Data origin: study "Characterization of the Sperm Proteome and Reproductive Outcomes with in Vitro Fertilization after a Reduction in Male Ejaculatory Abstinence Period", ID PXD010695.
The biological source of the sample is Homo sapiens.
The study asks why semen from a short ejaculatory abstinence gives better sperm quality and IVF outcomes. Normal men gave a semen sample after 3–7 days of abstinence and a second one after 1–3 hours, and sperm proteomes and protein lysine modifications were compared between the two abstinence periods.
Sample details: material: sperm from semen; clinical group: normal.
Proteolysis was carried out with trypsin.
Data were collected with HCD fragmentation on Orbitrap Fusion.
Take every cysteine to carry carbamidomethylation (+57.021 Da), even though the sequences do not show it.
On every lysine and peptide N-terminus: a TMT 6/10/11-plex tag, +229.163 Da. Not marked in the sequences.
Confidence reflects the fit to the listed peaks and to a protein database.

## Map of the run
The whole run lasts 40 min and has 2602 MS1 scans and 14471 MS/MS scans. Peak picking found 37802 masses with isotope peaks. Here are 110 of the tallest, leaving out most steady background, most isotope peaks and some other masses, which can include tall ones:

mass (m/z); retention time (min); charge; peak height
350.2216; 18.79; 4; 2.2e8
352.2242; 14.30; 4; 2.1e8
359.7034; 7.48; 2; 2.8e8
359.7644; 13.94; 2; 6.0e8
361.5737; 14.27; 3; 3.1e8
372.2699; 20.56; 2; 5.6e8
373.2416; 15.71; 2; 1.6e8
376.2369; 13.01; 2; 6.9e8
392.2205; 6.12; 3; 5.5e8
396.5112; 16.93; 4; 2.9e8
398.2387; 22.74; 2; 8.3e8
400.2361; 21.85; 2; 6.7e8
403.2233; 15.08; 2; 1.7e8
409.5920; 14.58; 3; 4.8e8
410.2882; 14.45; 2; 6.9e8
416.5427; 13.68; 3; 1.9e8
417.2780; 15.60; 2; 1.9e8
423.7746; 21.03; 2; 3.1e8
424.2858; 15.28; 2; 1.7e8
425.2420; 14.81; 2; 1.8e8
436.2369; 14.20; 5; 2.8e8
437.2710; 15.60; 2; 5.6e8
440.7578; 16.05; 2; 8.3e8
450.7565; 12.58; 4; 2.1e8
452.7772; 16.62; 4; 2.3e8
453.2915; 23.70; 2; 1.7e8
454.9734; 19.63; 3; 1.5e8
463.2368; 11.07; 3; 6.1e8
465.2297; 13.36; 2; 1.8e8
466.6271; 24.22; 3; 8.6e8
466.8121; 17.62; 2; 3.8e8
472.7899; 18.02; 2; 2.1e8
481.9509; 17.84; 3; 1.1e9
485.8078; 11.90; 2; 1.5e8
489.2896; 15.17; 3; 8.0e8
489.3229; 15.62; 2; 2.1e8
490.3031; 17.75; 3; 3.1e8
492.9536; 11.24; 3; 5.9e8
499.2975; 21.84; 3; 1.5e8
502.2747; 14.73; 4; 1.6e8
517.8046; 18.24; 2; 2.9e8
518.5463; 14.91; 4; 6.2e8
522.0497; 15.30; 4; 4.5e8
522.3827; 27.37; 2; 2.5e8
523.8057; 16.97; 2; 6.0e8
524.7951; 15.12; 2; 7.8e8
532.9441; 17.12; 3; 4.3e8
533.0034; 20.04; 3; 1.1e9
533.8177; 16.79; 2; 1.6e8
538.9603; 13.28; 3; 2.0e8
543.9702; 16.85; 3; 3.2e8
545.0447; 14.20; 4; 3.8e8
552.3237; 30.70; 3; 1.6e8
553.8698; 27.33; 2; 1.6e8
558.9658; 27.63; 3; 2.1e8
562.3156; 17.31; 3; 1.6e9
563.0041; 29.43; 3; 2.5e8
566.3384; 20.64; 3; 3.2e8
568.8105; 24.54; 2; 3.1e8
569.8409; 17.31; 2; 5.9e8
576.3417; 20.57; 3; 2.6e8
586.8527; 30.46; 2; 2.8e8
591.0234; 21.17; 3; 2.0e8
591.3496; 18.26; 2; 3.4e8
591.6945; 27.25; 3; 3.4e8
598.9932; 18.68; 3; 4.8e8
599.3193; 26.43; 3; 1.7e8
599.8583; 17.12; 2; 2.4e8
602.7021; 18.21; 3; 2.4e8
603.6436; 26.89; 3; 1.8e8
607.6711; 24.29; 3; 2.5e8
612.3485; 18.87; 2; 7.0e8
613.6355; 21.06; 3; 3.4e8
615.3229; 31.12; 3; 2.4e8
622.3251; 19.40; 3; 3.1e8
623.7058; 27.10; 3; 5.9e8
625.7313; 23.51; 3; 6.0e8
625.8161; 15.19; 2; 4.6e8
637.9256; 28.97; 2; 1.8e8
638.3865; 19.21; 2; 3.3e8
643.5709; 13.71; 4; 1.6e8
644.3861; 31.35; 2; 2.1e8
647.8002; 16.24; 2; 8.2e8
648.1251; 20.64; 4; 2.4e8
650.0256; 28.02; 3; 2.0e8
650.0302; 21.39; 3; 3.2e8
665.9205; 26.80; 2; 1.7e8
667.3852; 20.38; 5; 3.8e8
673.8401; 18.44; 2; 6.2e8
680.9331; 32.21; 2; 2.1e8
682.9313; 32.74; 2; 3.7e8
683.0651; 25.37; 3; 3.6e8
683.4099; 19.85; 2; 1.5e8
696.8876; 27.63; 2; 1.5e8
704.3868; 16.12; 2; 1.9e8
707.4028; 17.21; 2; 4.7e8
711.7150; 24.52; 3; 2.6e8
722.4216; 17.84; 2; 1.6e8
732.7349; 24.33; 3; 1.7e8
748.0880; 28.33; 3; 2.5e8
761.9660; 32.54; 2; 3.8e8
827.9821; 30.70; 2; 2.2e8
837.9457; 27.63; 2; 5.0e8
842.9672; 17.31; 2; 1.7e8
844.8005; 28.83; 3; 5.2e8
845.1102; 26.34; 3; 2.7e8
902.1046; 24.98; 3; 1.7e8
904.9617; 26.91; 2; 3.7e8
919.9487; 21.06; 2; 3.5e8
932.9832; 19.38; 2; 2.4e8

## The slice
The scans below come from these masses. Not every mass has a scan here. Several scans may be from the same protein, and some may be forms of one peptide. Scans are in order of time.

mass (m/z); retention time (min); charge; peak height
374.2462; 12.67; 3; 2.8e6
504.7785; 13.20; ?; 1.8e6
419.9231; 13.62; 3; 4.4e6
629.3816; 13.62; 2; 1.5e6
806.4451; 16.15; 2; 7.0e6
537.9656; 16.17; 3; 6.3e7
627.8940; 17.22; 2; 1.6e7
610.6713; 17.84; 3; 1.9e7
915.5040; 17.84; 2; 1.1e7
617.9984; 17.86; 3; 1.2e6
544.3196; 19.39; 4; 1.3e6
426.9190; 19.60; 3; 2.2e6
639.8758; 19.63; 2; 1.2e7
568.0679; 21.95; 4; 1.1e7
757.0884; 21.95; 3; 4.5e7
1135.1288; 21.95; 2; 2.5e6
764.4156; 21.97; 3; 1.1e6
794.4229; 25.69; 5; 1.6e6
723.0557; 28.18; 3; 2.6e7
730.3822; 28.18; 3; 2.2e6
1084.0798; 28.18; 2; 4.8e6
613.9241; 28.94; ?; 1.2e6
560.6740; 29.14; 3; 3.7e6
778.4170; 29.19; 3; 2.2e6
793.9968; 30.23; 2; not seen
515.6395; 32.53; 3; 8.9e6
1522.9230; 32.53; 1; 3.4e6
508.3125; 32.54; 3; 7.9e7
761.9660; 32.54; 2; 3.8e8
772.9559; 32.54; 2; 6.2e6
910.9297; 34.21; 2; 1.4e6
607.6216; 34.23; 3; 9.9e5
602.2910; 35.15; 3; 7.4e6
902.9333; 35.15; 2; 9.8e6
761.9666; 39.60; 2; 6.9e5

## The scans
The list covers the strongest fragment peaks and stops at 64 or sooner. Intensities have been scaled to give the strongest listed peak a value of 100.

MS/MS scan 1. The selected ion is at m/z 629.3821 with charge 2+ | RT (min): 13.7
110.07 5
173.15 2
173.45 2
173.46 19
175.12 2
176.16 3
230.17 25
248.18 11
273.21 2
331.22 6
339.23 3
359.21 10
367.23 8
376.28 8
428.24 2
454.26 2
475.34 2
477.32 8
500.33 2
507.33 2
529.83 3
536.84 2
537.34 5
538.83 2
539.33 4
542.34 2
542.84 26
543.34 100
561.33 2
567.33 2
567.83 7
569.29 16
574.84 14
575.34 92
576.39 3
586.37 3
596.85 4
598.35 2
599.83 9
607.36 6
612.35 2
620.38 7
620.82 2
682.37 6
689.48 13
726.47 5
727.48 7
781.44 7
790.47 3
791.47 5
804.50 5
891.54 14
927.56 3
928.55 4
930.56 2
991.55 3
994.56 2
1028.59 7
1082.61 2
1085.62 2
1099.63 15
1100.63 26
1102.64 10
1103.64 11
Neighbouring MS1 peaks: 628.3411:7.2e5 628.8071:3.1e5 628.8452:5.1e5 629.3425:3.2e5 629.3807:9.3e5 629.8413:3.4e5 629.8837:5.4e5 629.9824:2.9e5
Fragment matches: 110.07 (imm. H), 230.17 (tag ion), 339.23 (a1), 367.23 (b1), 376.28 (y1), 454.26 (b2), 477.32 (y2), 569.29 (b3), 576.39 (y3), 620.38 (parent-18^2), 682.37 (b4), 689.48 (y4), 781.44 (b5), 804.50 (y5), 891.54 (y6)
Assignment: HSDLVTK
Confidence: firm, 99%

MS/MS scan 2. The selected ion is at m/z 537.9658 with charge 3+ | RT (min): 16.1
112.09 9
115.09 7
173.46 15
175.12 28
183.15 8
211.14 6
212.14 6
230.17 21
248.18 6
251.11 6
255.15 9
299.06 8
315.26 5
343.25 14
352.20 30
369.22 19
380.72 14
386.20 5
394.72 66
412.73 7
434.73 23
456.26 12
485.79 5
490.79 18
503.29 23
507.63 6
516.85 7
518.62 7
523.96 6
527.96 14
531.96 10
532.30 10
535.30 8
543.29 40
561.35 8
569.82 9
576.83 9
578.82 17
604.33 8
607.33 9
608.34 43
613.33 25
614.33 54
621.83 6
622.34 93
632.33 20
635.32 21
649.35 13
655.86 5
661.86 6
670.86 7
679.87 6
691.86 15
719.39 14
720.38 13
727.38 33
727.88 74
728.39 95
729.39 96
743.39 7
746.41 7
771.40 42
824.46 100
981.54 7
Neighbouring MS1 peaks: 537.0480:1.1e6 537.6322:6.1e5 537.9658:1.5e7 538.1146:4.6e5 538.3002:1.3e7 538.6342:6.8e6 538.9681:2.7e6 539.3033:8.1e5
Fragment matches: 112.09 (imm. R-17), 175.12 (y1), 183.15 (int. PL-28), 211.14 (int. PL), 230.17 (tag ion), 255.15 (y2-17), 315.26 (a1), 343.25 (b1), 352.20 (y3-17), 369.22 (y3), 386.20 (b4-17^2), 394.72 (b4^2), 412.73 (y8^2), 434.73 (b5-17^2), 456.26 (y4), 490.79 (y9^2), 503.29 (b2), 531.96 (parent-18^3), 532.30 (parent-18^3 iso1), 535.30 (b7^2), 543.29 (y5), 569.82 (b8-18^2), 578.82 (b8^2), 604.33 (a3), 613.33 (b9-18^2), 614.33 (y6), 622.34 (b9^2), 632.33 (b3), 635.32 (y11^2), 661.86 (b10-18^2), 670.86 (b10^2), 719.39 (b11^2), 771.40 (b4-17), 824.46 (y8), 981.54 (b6-17)
Assignment: LCERPLASSPPR
Confidence: firm, 99%

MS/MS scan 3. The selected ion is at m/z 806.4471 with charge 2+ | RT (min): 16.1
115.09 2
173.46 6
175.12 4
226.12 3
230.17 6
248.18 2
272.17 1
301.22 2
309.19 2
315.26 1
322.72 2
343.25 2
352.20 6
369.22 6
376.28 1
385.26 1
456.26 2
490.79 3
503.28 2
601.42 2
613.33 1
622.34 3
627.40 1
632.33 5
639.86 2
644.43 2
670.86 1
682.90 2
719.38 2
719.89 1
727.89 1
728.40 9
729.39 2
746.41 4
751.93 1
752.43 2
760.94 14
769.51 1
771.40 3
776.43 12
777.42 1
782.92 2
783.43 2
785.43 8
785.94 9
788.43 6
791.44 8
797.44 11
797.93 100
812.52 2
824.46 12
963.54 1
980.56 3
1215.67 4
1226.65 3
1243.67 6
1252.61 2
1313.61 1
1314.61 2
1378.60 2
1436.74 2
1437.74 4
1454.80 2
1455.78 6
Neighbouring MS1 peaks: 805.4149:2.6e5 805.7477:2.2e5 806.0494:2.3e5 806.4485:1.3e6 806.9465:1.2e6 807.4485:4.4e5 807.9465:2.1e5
The same neutral mass as scan 2, in a different charge state and at about the same time. Shared peaks include scan 2's b3, b9^2, b10^2, y1, y3, y4, y8 and y9^2.
Fragment matches: 175.12 (y1), 230.17 (tag ion), 272.17 (y2), 315.26 (a1), 343.25 (b1), 352.20 (y3-17), 369.22 (y3), 456.26 (y4), 490.79 (y9^2), 503.28 (b2), 613.33 (b9-18^2), 622.34 (b9^2), 632.33 (b3), 670.86 (b10^2), 771.40 (b4-17), 788.43 (b4), 797.44 (parent-18^2), 797.93 (parent-17^2), 824.46 (y8), 963.54 (y9-17), 980.56 (y9), 1215.67 (a9), 1226.65 (b9-17), 1243.67 (b9), 1252.61 (y11-17)
Assignment: LCERPLASSPPR
Confidence: firm, 99%

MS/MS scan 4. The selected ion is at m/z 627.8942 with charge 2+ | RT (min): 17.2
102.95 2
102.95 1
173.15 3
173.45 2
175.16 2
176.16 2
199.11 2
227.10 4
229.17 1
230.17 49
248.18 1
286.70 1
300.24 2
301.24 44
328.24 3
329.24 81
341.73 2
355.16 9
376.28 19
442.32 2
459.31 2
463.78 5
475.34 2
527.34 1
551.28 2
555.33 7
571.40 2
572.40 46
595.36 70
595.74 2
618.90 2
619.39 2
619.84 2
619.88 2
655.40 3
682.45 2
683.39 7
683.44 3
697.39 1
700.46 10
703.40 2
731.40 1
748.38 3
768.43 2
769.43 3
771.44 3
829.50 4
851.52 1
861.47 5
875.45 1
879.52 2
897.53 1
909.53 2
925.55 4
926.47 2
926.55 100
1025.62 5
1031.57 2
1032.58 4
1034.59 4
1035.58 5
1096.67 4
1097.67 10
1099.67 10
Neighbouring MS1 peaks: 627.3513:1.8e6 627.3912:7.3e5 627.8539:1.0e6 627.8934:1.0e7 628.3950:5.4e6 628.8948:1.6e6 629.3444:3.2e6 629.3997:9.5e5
Fragment matches: 199.11 (int. PE-28), 227.10 (int. PE), 230.17 (tag ion), 301.24 (a1), 329.24 (b1), 355.16 (int. PEQ), 376.28 (y1), 463.78 (y6^2), 475.34 (y2), 527.34 (a3), 551.28 (int. PEQPV), 555.33 (b3), 572.40 (y3), 618.90 (parent-18^2), 655.40 (a4), 682.45 (y4-18), 683.39 (b4), 700.46 (y4), 829.50 (y5), 851.52 (a6), 879.52 (b6), 909.53 (y6-17), 926.55 (y6)
Assignment: VPEQPVK
Confidence: firm, 99%

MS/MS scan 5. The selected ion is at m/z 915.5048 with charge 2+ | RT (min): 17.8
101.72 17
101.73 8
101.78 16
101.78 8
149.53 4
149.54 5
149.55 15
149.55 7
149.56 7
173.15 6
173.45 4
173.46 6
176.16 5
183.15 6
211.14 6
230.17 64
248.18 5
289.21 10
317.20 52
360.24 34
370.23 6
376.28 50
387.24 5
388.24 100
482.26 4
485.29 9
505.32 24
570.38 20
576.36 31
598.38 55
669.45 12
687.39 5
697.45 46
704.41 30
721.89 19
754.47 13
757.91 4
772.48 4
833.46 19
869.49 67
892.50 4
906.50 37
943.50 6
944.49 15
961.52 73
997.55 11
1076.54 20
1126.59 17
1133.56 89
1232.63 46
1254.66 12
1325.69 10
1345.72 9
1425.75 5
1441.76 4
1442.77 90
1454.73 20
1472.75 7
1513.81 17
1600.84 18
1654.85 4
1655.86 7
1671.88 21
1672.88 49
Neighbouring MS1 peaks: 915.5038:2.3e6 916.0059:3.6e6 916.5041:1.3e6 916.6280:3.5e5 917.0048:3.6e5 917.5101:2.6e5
Fragment matches: 183.15 (int. PI-28), 211.14 (int. PI), 230.17 (tag ion), 289.21 (a1), 317.20 (b1), 360.24 (a2), 370.23 (b2-18), 376.28 (y1), 388.24 (b2), 482.26 (int. PIVGD), 485.29 (b3), 505.32 (y2), 570.38 (a4), 576.36 (y3), 598.38 (b4), 669.45 (a5), 687.39 (y4-17), 697.45 (b5), 704.41 (y4), 721.89 (y11^2), 754.47 (b6), 833.46 (y5), 869.49 (b7), 906.50 (parent-18^2), 943.50 (y6-18), 944.49 (y6-17), 961.52 (y6), 997.55 (b8), 1076.54 (y7), 1126.59 (b9), 1133.56 (y8), 1232.63 (y9), 1254.66 (b10), 1325.69 (b11), 1345.72 (y10), 1425.75 (y11-17), 1442.77 (y11), 1454.73 (b12), 1513.81 (y12)
Assignment: SAPIVGDQEQAEK
Confidence: firm, 99%

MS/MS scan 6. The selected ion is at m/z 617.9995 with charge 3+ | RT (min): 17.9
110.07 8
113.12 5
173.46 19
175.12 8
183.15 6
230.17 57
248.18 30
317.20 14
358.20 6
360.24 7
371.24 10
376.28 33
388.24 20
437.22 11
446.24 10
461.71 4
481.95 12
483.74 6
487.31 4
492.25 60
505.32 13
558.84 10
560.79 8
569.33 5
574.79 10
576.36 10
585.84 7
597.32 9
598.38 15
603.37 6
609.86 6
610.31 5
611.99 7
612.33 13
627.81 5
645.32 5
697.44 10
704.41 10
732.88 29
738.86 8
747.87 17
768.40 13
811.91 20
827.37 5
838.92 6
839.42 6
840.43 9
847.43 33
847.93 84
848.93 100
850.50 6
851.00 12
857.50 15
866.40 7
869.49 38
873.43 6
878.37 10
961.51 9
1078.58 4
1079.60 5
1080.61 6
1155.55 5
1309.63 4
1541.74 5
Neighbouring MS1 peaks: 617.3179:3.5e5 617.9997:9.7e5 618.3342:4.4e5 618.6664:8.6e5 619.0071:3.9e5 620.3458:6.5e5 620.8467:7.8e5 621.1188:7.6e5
Relative to scan 5, this peptide measures about 21.98 Da heavier. Recurring here: scan 5's b2, b4, b5, y1, y2, y3, y4 and y6. Moved by the same mass, divided by the ion's charge: scan 5's y8 to 1155.55, y11^2 to 732.88.
Fragment matches: 230.17 (tag ion), 317.20 (b1), 360.24 (a2), 376.28 (y1), 388.24 (b2), 487.31 (y2-18), 505.32 (y2), 576.36 (y3), 598.38 (b4), 611.99 (parent-18^3), 612.33 (parent-17^3), 627.81 (y9^2), 697.44 (b5), 704.41 (y4), 732.88 (y11^2), 768.40 (y12^2), 961.51 (y6), 1155.55 (y8)
Assignment: SAPIVGDQEQAEK with a sodium ion in place of a proton (+21.982 Da) (unlocalised)
Confidence: good, 90%

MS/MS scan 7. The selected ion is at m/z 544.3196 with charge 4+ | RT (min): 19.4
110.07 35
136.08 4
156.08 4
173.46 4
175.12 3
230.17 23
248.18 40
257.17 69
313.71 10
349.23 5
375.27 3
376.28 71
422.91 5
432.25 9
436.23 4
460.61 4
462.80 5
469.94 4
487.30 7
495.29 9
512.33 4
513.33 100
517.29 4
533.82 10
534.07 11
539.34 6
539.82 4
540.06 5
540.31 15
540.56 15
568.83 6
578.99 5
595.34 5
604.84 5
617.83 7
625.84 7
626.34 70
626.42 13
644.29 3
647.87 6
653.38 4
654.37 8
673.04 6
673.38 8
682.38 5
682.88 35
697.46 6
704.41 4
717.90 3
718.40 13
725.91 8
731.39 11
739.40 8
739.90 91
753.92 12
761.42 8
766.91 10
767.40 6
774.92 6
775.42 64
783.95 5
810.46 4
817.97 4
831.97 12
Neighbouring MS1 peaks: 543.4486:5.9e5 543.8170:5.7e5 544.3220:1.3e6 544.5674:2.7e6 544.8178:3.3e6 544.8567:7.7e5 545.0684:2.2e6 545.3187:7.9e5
Fragment matches: no ion series assigned
Assignment: no peptide assigned

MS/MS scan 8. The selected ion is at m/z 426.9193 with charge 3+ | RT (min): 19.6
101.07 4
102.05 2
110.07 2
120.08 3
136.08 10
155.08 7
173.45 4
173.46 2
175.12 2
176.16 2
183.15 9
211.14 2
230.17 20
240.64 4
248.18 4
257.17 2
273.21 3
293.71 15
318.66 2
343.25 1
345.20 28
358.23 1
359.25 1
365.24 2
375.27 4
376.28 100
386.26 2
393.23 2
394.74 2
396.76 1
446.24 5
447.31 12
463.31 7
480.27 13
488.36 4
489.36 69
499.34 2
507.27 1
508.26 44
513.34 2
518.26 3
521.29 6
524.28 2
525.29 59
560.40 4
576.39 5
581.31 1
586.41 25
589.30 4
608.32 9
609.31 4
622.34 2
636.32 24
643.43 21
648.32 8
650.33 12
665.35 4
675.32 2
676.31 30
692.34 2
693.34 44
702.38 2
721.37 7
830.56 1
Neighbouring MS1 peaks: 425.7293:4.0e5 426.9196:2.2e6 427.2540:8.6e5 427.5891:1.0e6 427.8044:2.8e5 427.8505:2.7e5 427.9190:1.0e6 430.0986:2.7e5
Fragment matches: 101.07 (imm. Q), 136.08 (imm. Y), 155.08 (int. GP), 183.15 (int. PL-28), 211.14 (int. PL), 230.17 (tag ion), 293.71 (y3^2), 345.20 (b1), 359.25 (y1-17), 376.28 (y1), 480.27 (a2), 489.36 (y2), 508.26 (b2), 586.41 (y3), 608.32 (a3), 636.32 (b3), 643.43 (y4), 665.35 (a4), 676.31 (b4-17), 693.34 (b4)
Assignment: DYQGPLK
Confidence: firm, 99%

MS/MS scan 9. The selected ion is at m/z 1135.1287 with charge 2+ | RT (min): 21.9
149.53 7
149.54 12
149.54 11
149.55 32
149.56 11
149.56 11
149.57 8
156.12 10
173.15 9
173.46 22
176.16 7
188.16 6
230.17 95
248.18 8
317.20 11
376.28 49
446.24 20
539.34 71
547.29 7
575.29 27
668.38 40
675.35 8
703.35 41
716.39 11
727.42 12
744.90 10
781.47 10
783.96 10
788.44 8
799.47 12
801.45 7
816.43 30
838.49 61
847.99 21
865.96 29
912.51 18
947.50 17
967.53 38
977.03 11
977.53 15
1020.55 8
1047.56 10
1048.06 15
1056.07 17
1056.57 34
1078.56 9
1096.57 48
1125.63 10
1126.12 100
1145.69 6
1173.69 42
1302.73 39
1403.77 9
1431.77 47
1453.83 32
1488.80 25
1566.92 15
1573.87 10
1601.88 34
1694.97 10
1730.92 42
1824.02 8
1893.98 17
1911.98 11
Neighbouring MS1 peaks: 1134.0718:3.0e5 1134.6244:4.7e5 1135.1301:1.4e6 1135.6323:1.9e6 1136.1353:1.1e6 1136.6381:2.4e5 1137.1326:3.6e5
Fragment matches: 230.17 (tag ion), 317.20 (b1), 376.28 (y1), 446.24 (b2), 539.34 (y2), 547.29 (a3), 575.29 (b3), 668.38 (y3), 675.35 (a4), 703.35 (b4), 716.39 (b8^2), 727.42 (y8^2), 744.90 (b9^2), 781.47 (y4), 783.96 (y9^2), 788.44 (a5), 801.45 (b10^2), 816.43 (b5), 838.49 (y5), 847.99 (y10^2), 865.96 (b11^2), 912.51 (y11^2), 947.50 (b12^2), 967.53 (y6), 977.03 (y12^2), 977.53 (y12^2 iso1), 1078.56 (y7-18), 1096.57 (y7), 1126.12 (parent-18^2), 1145.69 (a6), 1173.69 (b6), 1302.73 (b7), 1431.77 (b8), 1453.83 (y8), 1488.80 (b9), 1566.92 (y9), 1601.88 (b10), 1694.97 (y10), 1730.92 (b11), 1824.02 (y11), 1893.98 (b12)
Assignment: SEEQLKEEGIEYK
Confidence: firm, 99%

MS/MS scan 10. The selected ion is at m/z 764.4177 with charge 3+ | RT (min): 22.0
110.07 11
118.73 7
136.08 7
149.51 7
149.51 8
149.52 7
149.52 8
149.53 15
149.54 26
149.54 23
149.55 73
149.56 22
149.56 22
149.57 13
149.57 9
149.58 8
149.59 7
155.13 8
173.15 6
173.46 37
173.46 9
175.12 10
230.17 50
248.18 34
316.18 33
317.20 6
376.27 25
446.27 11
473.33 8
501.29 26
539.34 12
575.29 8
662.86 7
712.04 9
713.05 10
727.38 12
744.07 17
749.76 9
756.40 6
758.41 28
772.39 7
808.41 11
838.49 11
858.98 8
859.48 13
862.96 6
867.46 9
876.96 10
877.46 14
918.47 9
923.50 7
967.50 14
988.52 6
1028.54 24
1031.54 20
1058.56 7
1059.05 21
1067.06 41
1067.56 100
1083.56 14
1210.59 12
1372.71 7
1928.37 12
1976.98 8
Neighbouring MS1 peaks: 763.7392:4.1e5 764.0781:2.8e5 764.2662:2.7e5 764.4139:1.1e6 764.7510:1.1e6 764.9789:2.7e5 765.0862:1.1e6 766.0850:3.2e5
Fragment matches: 136.08 (imm. Y), 230.17 (tag ion), 317.20 (b1), 376.27 (y1), 539.34 (y2), 575.29 (b3), 727.38 (b8^2), 758.41 (parent-18^3), 838.49 (y5), 858.98 (y10^2), 859.48 (y10^2 iso1), 876.96 (b11^2), 877.46 (b11^2 iso1), 923.50 (y11^2)
Assignment: SEEQLKEEGIEYK and a sodium ion in place of a proton (+21.982 Da), position not fixed by the fragments
Confidence: tentative, 40%
Not ruled out: another sequence or form, tentative, 60%

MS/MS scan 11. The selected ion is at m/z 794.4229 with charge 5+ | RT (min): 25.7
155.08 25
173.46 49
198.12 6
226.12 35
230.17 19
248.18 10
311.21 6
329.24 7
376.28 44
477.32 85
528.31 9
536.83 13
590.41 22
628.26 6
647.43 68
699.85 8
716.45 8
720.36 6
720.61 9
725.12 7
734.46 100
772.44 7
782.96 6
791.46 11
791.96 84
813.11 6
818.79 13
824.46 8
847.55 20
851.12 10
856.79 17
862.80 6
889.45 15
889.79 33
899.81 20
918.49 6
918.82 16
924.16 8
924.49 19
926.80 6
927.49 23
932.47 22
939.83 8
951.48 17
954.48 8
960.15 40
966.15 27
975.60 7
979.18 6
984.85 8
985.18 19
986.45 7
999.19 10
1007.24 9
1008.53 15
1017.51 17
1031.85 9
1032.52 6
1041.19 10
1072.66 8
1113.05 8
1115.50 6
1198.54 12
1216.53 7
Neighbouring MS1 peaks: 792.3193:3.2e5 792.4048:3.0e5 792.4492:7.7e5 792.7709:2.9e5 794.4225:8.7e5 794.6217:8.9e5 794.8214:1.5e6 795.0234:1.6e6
Fragment matches: 155.08 (int. PG), 226.12 (int. PGA), 230.17 (tag ion), 376.28 (y1), 477.32 (y2), 536.83 (y9^2), 590.41 (y3), 647.43 (y4), 716.45 (y5-18), 734.46 (y5), 791.96 (b10-98^2), 847.55 (y6), 851.12 (b17^3), 889.45 (b18^3), 889.79 (b18^3 iso1), 932.47 (b19^3), 966.15 (b20^3), 975.60 (y8), 1017.51 (b22^3), 1041.19 (b23^3), 1072.66 (y9)
Assignment: KLCERPLASS[Phospho]PPRLYEDDETPGALSGLTK
Confidence: fair, 70%
Not ruled out: KLCERPLAS[Phospho]SPPRLYEDDETPGALSGLTK, speculative, 10%; another sequence or form, speculative, 20%

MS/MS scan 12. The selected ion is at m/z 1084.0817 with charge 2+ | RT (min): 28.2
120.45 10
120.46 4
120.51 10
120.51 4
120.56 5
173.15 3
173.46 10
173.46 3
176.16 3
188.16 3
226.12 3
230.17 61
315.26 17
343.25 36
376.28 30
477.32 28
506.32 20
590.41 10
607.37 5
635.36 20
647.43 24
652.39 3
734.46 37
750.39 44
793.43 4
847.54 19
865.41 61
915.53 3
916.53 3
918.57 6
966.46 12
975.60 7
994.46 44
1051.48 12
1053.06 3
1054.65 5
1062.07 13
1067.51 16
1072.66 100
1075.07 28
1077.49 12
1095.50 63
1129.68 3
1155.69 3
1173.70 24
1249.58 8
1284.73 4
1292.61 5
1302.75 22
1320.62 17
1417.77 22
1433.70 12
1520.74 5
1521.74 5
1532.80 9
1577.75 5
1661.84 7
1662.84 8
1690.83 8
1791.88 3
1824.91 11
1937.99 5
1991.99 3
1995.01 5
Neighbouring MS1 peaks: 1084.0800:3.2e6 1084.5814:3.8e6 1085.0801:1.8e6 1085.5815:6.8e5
Fragment matches: 226.12 (int. PGA), 230.17 (tag ion), 315.26 (a1), 343.25 (b1), 376.28 (y1), 477.32 (y2), 506.32 (b2), 590.41 (y3), 607.37 (a3), 635.36 (b3), 647.43 (y4), 734.46 (y5), 750.39 (b4), 847.54 (y6), 865.41 (b5), 918.57 (y7), 966.46 (a6), 975.60 (y8), 994.46 (b6), 1054.65 (y9-18), 1067.51 (a7), 1072.66 (y9), 1075.07 (parent-18^2), 1077.49 (b7-18), 1095.50 (b7), 1155.69 (y10-18), 1173.70 (y10), 1249.58 (b9), 1284.73 (y11-18), 1292.61 (a10), 1302.75 (y11), 1320.62 (b10), 1417.77 (y12), 1433.70 (b11), 1520.74 (b12), 1521.74 (b12 iso1), 1532.80 (y13), 1577.75 (b13), 1661.84 (y14), 1662.84 (a14), 1690.83 (b14), 1791.88 (b15), 1824.91 (y15)
Assignment: LYEDDETPGALSGLTK
Confidence: firm, 99%

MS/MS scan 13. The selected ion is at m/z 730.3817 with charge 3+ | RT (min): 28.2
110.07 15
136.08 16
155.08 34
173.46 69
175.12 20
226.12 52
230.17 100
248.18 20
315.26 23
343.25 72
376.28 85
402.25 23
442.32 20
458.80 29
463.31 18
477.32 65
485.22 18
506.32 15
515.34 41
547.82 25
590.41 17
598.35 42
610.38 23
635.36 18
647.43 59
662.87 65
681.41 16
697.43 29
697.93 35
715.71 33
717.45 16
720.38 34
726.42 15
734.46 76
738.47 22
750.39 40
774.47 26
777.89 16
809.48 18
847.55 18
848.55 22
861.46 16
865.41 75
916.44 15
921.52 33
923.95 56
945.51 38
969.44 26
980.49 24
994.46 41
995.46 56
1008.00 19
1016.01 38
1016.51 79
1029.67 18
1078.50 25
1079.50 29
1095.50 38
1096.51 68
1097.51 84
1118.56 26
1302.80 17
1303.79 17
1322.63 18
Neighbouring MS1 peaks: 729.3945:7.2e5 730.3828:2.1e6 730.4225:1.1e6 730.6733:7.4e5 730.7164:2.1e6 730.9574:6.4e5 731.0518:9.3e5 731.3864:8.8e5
Fragment matches: no ion series assigned
Assignment: unassigned

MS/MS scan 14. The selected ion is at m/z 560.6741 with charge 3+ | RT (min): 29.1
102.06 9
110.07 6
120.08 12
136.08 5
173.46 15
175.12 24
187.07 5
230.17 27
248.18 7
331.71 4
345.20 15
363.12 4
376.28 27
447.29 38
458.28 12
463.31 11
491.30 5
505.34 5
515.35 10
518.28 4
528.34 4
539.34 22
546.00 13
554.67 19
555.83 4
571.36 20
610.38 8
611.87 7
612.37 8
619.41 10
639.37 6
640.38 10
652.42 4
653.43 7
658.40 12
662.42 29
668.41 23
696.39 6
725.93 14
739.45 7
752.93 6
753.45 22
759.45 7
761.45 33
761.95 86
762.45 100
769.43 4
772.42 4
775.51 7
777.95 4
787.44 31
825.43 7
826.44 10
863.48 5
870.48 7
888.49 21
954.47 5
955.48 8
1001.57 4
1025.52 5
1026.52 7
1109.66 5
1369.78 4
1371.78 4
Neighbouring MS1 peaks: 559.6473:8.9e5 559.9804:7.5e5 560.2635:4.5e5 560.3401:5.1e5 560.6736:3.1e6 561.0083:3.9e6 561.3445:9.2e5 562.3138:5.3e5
Fragment matches: 102.06 (imm. E), 120.08 (imm. F), 175.12 (y1), 230.17 (tag ion), 331.71 (y3-17^2), 345.20 (b1), 447.29 (y5^2), 458.28 (b2), 515.35 (y2-17), 554.67 (parent-18^3), 571.36 (b3), 611.87 (y8^2), 612.37 (y8^2 iso1), 640.38 (b4-18), 658.40 (b4), 662.42 (y3-17), 668.41 (y9^2), 753.45 (b9^2), 759.45 (a5), 769.43 (b5-18), 775.51 (y4-17), 787.44 (b5), 870.48 (b6-18), 888.49 (b6), 1001.57 (b7), 1109.66 (y7)
Assignment: N[Deamidated]LLSETIFKR
Confidence: firm, 99%

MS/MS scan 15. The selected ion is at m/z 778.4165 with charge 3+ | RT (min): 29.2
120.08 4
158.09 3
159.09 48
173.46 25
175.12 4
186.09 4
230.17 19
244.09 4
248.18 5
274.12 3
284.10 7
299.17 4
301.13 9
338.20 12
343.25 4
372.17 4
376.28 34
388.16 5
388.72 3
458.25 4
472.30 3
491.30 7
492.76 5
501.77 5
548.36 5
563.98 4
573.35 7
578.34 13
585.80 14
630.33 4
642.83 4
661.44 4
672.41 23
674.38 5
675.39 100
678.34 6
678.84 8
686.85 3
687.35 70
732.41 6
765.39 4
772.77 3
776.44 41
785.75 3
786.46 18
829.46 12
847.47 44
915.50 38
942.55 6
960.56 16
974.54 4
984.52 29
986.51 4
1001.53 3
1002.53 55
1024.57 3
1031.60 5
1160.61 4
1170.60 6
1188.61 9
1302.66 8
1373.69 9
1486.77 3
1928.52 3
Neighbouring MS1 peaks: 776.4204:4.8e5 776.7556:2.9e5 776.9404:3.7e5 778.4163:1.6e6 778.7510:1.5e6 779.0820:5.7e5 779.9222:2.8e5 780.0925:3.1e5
Fragment matches: 158.09 (int. NA-28), 159.09 (imm. W), 186.09 (int. NA), 230.17 (tag ion), 244.09 (int. NE), 274.12 (int. SW), 299.17 (int. NAL), 301.13 (int. WN), 338.20 (y4^2), 343.25 (b1), 372.17 (int. WNA), 376.28 (y1), 388.16 (int. SWN), 388.72 (y5^2), 472.30 (b2), 491.30 (y2), 573.35 (b3), 578.34 (y3), 672.41 (b4), 675.39 (y4), 776.44 (y5), 786.46 (b5), 829.46 (y6-18), 847.47 (y6), 915.50 (b6), 942.55 (y7-18), 960.56 (y7), 974.54 (a7), 984.52 (b7-18), 1002.53 (b7), 1031.60 (y8), 1160.61 (a8), 1170.60 (b8-18), 1188.61 (b8), 1302.66 (b9), 1373.69 (b10), 1486.77 (b11)
Assignment: IETVNESWNALATPSDK
Confidence: firm, 99%

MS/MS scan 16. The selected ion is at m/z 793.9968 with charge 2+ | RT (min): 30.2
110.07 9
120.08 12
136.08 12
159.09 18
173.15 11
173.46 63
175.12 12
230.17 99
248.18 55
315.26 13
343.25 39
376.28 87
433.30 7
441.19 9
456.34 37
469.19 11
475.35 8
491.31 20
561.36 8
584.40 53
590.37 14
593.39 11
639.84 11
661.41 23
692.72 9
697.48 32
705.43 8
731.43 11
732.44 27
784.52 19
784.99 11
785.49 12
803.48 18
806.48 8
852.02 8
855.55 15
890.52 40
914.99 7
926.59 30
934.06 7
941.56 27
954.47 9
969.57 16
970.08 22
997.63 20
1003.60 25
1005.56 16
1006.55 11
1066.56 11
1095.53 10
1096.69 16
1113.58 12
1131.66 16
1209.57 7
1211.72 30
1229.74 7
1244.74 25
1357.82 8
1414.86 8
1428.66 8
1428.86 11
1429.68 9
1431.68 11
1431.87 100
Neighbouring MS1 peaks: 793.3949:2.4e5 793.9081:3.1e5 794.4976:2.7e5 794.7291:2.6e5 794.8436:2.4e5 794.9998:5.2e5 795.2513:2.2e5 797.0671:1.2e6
Fragment matches: 230.17 (tag ion), 315.26 (a1), 343.25 (b1), 376.28 (y1), 456.34 (b2), 491.31 (y2), 584.40 (b3), 590.37 (y3), 661.41 (y4), 697.48 (b4), 732.44 (y5), 784.52 (b5), 784.99 (parent-18^2), 785.49 (parent-17^2), 803.48 (y6), 855.55 (b6), 890.52 (y7), 926.59 (b7), 997.63 (b8), 1003.60 (y8), 1096.69 (b9), 1131.66 (y9), 1211.72 (b10), 1244.74 (y10)
Assignment: LLQLSAAAVDK
Confidence: firm, 99%

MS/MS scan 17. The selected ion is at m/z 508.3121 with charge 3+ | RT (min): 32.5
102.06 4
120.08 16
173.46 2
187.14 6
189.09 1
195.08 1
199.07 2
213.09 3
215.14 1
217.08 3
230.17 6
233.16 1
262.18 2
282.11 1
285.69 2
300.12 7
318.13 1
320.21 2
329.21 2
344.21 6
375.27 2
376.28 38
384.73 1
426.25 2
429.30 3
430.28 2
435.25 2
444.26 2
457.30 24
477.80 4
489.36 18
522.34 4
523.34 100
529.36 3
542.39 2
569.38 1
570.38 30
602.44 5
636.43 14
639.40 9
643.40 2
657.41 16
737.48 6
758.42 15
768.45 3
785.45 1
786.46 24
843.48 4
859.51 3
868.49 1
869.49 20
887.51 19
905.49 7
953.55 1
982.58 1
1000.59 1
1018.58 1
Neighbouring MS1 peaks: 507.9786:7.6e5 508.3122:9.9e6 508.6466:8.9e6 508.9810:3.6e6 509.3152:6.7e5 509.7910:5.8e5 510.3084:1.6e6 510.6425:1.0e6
Fragment matches: 102.06 (imm. E), 120.08 (imm. F), 187.14 (int. TI-28), 189.09 (int. SE-28), 199.07 (int. SE-18), 215.14 (int. TI), 217.08 (int. SE), 230.17 (tag ion), 262.18 (y2^2), 300.12 (int. SET-18), 318.13 (int. SET), 344.21 (b1), 376.28 (y1), 429.30 (a2), 457.30 (b2), 523.34 (y2), 542.39 (a3), 570.38 (b3), 636.43 (y3), 639.40 (b4-18), 657.41 (b4), 737.48 (y4), 768.45 (b5-18), 786.46 (b5), 859.51 (a6), 869.49 (b6-18), 887.51 (b6), 953.55 (y6), 982.58 (b7-18), 1000.59 (b7)
Assignment: NLLSETIFK
Confidence: firm, 99%

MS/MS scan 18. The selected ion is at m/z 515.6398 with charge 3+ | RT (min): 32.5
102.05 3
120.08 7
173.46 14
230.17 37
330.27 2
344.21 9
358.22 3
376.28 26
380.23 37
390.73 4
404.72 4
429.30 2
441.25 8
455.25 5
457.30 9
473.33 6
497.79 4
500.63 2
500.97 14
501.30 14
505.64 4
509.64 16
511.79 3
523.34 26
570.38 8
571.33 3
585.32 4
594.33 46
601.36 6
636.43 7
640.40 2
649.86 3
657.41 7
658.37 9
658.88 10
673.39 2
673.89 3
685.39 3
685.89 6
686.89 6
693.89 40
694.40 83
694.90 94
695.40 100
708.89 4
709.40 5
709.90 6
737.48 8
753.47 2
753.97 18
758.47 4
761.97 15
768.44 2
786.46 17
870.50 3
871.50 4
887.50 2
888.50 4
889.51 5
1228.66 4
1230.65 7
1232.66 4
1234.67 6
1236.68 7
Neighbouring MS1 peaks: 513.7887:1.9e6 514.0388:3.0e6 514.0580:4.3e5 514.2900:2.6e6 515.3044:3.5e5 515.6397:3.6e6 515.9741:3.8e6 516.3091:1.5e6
Against scan 17, the neutral mass is about 21.98 Da heavier. The peaks in common include that scan's b1, b2, b3, b4, y1, y2, y3 and y4.
Fragment matches: 120.08 (imm. F), 230.17 (tag ion), 344.21 (b1), 376.28 (y1), 429.30 (a2), 457.30 (b2), 509.64 (parent-18^3), 523.34 (y2), 570.38 (b3), 601.36 (y8^2), 636.43 (y3), 657.41 (b4), 737.48 (y4), 870.50 (y5-18), 888.50 (y5)
Assignment: NLLSETIFK + a sodium ion in place of a proton (+21.982 Da) (site open)
Confidence: good, 90%

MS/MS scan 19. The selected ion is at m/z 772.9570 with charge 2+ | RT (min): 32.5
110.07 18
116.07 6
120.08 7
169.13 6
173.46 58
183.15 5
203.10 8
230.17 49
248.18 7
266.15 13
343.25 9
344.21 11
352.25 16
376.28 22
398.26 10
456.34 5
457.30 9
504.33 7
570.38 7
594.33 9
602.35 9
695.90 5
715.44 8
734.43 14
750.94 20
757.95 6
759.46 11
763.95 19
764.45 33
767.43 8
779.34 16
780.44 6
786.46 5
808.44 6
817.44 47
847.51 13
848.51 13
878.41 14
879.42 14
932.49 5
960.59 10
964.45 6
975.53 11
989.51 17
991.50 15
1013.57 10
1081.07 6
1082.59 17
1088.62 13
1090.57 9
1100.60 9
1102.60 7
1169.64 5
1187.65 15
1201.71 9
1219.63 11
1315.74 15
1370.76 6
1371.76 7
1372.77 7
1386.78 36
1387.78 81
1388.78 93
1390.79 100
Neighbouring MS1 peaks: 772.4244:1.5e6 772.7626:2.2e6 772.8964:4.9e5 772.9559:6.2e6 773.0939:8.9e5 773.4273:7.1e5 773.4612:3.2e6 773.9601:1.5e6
Fragment matches: 120.08 (imm. F), 230.17 (tag ion), 344.21 (b1), 376.28 (y1), 457.30 (b2), 570.38 (b3), 763.95 (parent-18^2), 764.45 (parent-17^2), 780.44 (a5), 808.44 (b5), 975.53 (y6), 1088.62 (y7), 1169.64 (b8), 1201.71 (y8)
Assignment: NLLSETIFK with a sodium ion in place of a proton (+21.982 Da) (unlocalised)
Confidence: tentative, 40%
Not ruled out: another sequence or form, tentative, 60%

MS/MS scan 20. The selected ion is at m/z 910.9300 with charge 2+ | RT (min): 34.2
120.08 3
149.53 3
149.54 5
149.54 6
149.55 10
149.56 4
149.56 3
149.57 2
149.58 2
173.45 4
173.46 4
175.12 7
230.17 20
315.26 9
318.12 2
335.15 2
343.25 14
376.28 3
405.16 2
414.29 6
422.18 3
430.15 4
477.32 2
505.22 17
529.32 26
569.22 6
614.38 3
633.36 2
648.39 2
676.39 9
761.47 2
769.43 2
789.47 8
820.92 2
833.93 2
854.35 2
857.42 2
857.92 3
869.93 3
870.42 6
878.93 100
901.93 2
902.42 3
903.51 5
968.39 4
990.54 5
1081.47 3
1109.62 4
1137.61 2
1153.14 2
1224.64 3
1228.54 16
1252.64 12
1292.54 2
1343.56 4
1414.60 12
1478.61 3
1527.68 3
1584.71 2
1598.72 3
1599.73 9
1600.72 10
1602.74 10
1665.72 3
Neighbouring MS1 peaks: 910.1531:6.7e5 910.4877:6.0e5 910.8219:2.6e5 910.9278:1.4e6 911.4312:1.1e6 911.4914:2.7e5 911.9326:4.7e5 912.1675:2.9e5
Fragment matches: 120.08 (imm. F), 175.12 (y1), 230.17 (tag ion), 315.26 (a1), 318.12 (y2-17), 335.15 (y2), 343.25 (b1), 405.16 (y3-17), 414.29 (b2), 422.18 (y3), 505.22 (y4-64), 529.32 (b3), 569.22 (y4), 648.39 (a4), 676.39 (b4), 761.47 (a5), 789.47 (b5), 854.35 (y7-64), 878.93 (parent-64^2), 901.93 (parent-18^2), 902.42 (parent-17^2), 903.51 (b6), 968.39 (y8-64), 990.54 (b7), 1081.47 (y9-64), 1109.62 (a8), 1137.61 (b8), 1224.64 (a9), 1228.54 (y10-64), 1252.64 (b9), 1292.54 (y10), 1343.56 (y11-64), 1414.60 (y12-64), 1478.61 (y12)
Assignment: IADFLNSFDM[Oxidation]SCR
Confidence: firm, 99%

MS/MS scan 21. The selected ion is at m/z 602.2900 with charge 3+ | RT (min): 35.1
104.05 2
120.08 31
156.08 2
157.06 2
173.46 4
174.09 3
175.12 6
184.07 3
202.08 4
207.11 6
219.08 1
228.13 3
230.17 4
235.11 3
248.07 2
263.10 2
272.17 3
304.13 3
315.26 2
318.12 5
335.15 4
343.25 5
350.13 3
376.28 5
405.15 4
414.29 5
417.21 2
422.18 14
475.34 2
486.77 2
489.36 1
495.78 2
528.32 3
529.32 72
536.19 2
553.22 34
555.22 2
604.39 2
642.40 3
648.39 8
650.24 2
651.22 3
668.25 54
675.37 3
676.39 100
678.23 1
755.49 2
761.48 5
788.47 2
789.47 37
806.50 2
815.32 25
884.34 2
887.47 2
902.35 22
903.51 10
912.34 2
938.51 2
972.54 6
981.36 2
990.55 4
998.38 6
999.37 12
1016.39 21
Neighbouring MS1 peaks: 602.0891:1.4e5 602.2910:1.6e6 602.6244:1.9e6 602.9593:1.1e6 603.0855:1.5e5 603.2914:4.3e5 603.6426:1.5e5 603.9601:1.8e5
Against scan 20, this peptide measures about 16.00 Da lighter. The peaks in common include that scan's b3, b4, b5, b6, b7, y1, y2 and y3. Moved by the same mass: scan 20's y4 to 553.22.
Fragment matches: 104.05 (imm. M), 120.08 (imm. F), 174.09 (int. NS-28), 175.12 (y1), 184.07 (int. NS-18), 202.08 (int. NS), 207.11 (int. SF-28), 219.08 (int. MS), 228.13 (int. LN), 230.17 (tag ion), 235.11 (int. SF), 248.07 (int. SC), 263.10 (int. DF), 315.26 (a1), 318.12 (y2-17), 335.15 (y2), 343.25 (b1), 350.13 (int. SFD), 405.15 (y3-17), 414.29 (b2), 422.18 (y3), 529.32 (b3), 536.19 (y4-17), 553.22 (y4), 648.39 (a4), 650.24 (y5-18), 651.22 (y5-17), 668.25 (y5), 676.39 (b4), 761.48 (a5), 789.47 (b5), 815.32 (y6), 884.34 (y7-18), 902.35 (y7), 903.51 (b6), 972.54 (b7-18), 990.55 (b7), 998.38 (y8-18), 999.37 (y8-17), 1016.39 (y8)
Assignment: IADFLNSFDMSCR
Confidence: firm, 99%

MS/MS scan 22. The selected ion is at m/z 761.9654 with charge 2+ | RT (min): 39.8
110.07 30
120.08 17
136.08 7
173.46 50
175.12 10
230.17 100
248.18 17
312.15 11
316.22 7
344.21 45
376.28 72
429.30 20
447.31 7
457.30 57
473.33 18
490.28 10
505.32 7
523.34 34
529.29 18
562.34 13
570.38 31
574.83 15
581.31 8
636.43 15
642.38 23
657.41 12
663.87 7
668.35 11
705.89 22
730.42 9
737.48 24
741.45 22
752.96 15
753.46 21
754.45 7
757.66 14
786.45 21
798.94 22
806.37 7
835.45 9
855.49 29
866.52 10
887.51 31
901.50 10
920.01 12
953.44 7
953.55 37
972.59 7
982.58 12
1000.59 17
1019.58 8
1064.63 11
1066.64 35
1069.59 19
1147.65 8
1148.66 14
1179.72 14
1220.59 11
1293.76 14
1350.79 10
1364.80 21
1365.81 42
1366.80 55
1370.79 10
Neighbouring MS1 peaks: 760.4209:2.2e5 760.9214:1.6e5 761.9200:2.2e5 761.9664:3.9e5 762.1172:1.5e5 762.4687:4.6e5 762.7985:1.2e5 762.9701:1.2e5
The same neutral mass as scan 17, at another charge, but 7 min later. Recurring here: scan 17's b5, b6, b7, y1, y2, y3, y4 and y6.
Fragment matches: 120.08 (imm. F), 230.17 (tag ion), 316.22 (a1), 344.21 (b1), 376.28 (y1), 429.30 (a2), 457.30 (b2), 523.34 (y2), 570.38 (b3), 636.43 (y3), 657.41 (b4), 737.48 (y4), 752.96 (parent-18^2), 753.46 (parent-18^2 iso1), 786.45 (b5), 866.52 (y5), 887.51 (b6), 953.55 (y6), 982.58 (b7-18), 1000.59 (b7), 1066.64 (y7), 1147.65 (b8), 1179.72 (y8)
Assignment: NLLSETIFK
Confidence: firm, 99%

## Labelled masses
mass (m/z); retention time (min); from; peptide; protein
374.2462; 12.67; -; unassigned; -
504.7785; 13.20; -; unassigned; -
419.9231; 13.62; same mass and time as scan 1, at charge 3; HSDLVTK; ACACA
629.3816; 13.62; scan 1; HSDLVTK; ACACA
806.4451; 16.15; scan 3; LCERPLASSPPR; AKAP3
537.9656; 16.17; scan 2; LCERPLASSPPR; AKAP3
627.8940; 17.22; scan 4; VPEQPVK; AKAP3
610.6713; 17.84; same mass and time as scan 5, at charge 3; SAPIVGDQEQAEK; AKAP3
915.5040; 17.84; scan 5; SAPIVGDQEQAEK; AKAP3
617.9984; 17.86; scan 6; SAPIVGDQEQAEK and a sodium ion in place of a proton (+21.982 Da), position not fixed by the fragments; AKAP3
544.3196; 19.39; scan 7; unassigned; -
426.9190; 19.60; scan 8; DYQGPLK; ACLY
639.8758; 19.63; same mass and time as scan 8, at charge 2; DYQGPLK; ACLY
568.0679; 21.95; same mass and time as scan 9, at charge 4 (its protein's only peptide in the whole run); SEEQLKEEGIEYK; DLD (rests on one peptide)
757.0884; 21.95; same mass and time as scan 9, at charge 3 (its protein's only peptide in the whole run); SEEQLKEEGIEYK; DLD (rests on one peptide)
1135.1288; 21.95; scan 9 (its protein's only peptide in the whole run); SEEQLKEEGIEYK; DLD (rests on one peptide)
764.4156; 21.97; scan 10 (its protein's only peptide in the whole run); SEEQLKEEGIEYK with a sodium ion in place of a proton (+21.982 Da) (unlocalised) (only a guess); DLD, if the peptide is right (rests on one peptide)
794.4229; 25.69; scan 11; KLCERPLASS[Phospho]PPRLYEDDETPGALSGLTK (uncertain); AKAP3, if the peptide is right
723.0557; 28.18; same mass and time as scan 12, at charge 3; LYEDDETPGALSGLTK; AKAP3
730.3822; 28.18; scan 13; unassigned; -
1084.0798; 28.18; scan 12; LYEDDETPGALSGLTK; AKAP3
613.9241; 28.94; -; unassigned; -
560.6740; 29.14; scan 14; N[Deamidated]LLSETIFKR; AKAP3
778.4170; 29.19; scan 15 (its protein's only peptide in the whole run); IETVNESWNALATPSDK; ACO1 (rests on one peptide)
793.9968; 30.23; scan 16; LLQLSAAAVDK; AKAP3
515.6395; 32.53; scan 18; NLLSETIFK + a sodium ion in place of a proton (+21.982 Da) (site open); AKAP3
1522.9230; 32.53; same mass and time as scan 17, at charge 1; NLLSETIFK; AKAP3
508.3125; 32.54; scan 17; NLLSETIFK; AKAP3
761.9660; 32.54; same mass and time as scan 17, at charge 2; NLLSETIFK; AKAP3
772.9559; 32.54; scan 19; NLLSETIFK, carrying a sodium ion in place of a proton (+21.982 Da) at an undetermined site (only a guess); AKAP3, if the peptide is right
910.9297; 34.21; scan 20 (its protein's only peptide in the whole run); IADFLNSFDM[Oxidation]SCR; BRK1 (rests on one peptide)
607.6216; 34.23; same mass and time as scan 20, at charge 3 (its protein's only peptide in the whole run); IADFLNSFDM[Oxidation]SCR; BRK1 (rests on one peptide)
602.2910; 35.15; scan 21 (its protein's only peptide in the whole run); IADFLNSFDMSCR; BRK1 (rests on one peptide)
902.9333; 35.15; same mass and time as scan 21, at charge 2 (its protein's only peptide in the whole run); IADFLNSFDMSCR; BRK1 (rests on one peptide)
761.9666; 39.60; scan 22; NLLSETIFK; AKAP3

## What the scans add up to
- Scans 2, 3, 4, 5, 6, 12, 14, 16, 17, 18 and 22: 7 peptides of A-kinase anchor protein 3 (AKAP3, O75969). These scans cover residues 575-587, 600-609, 617-623, 628-655 and 803-813 of its 853 residues. Scans 11 and 19 may belong here too.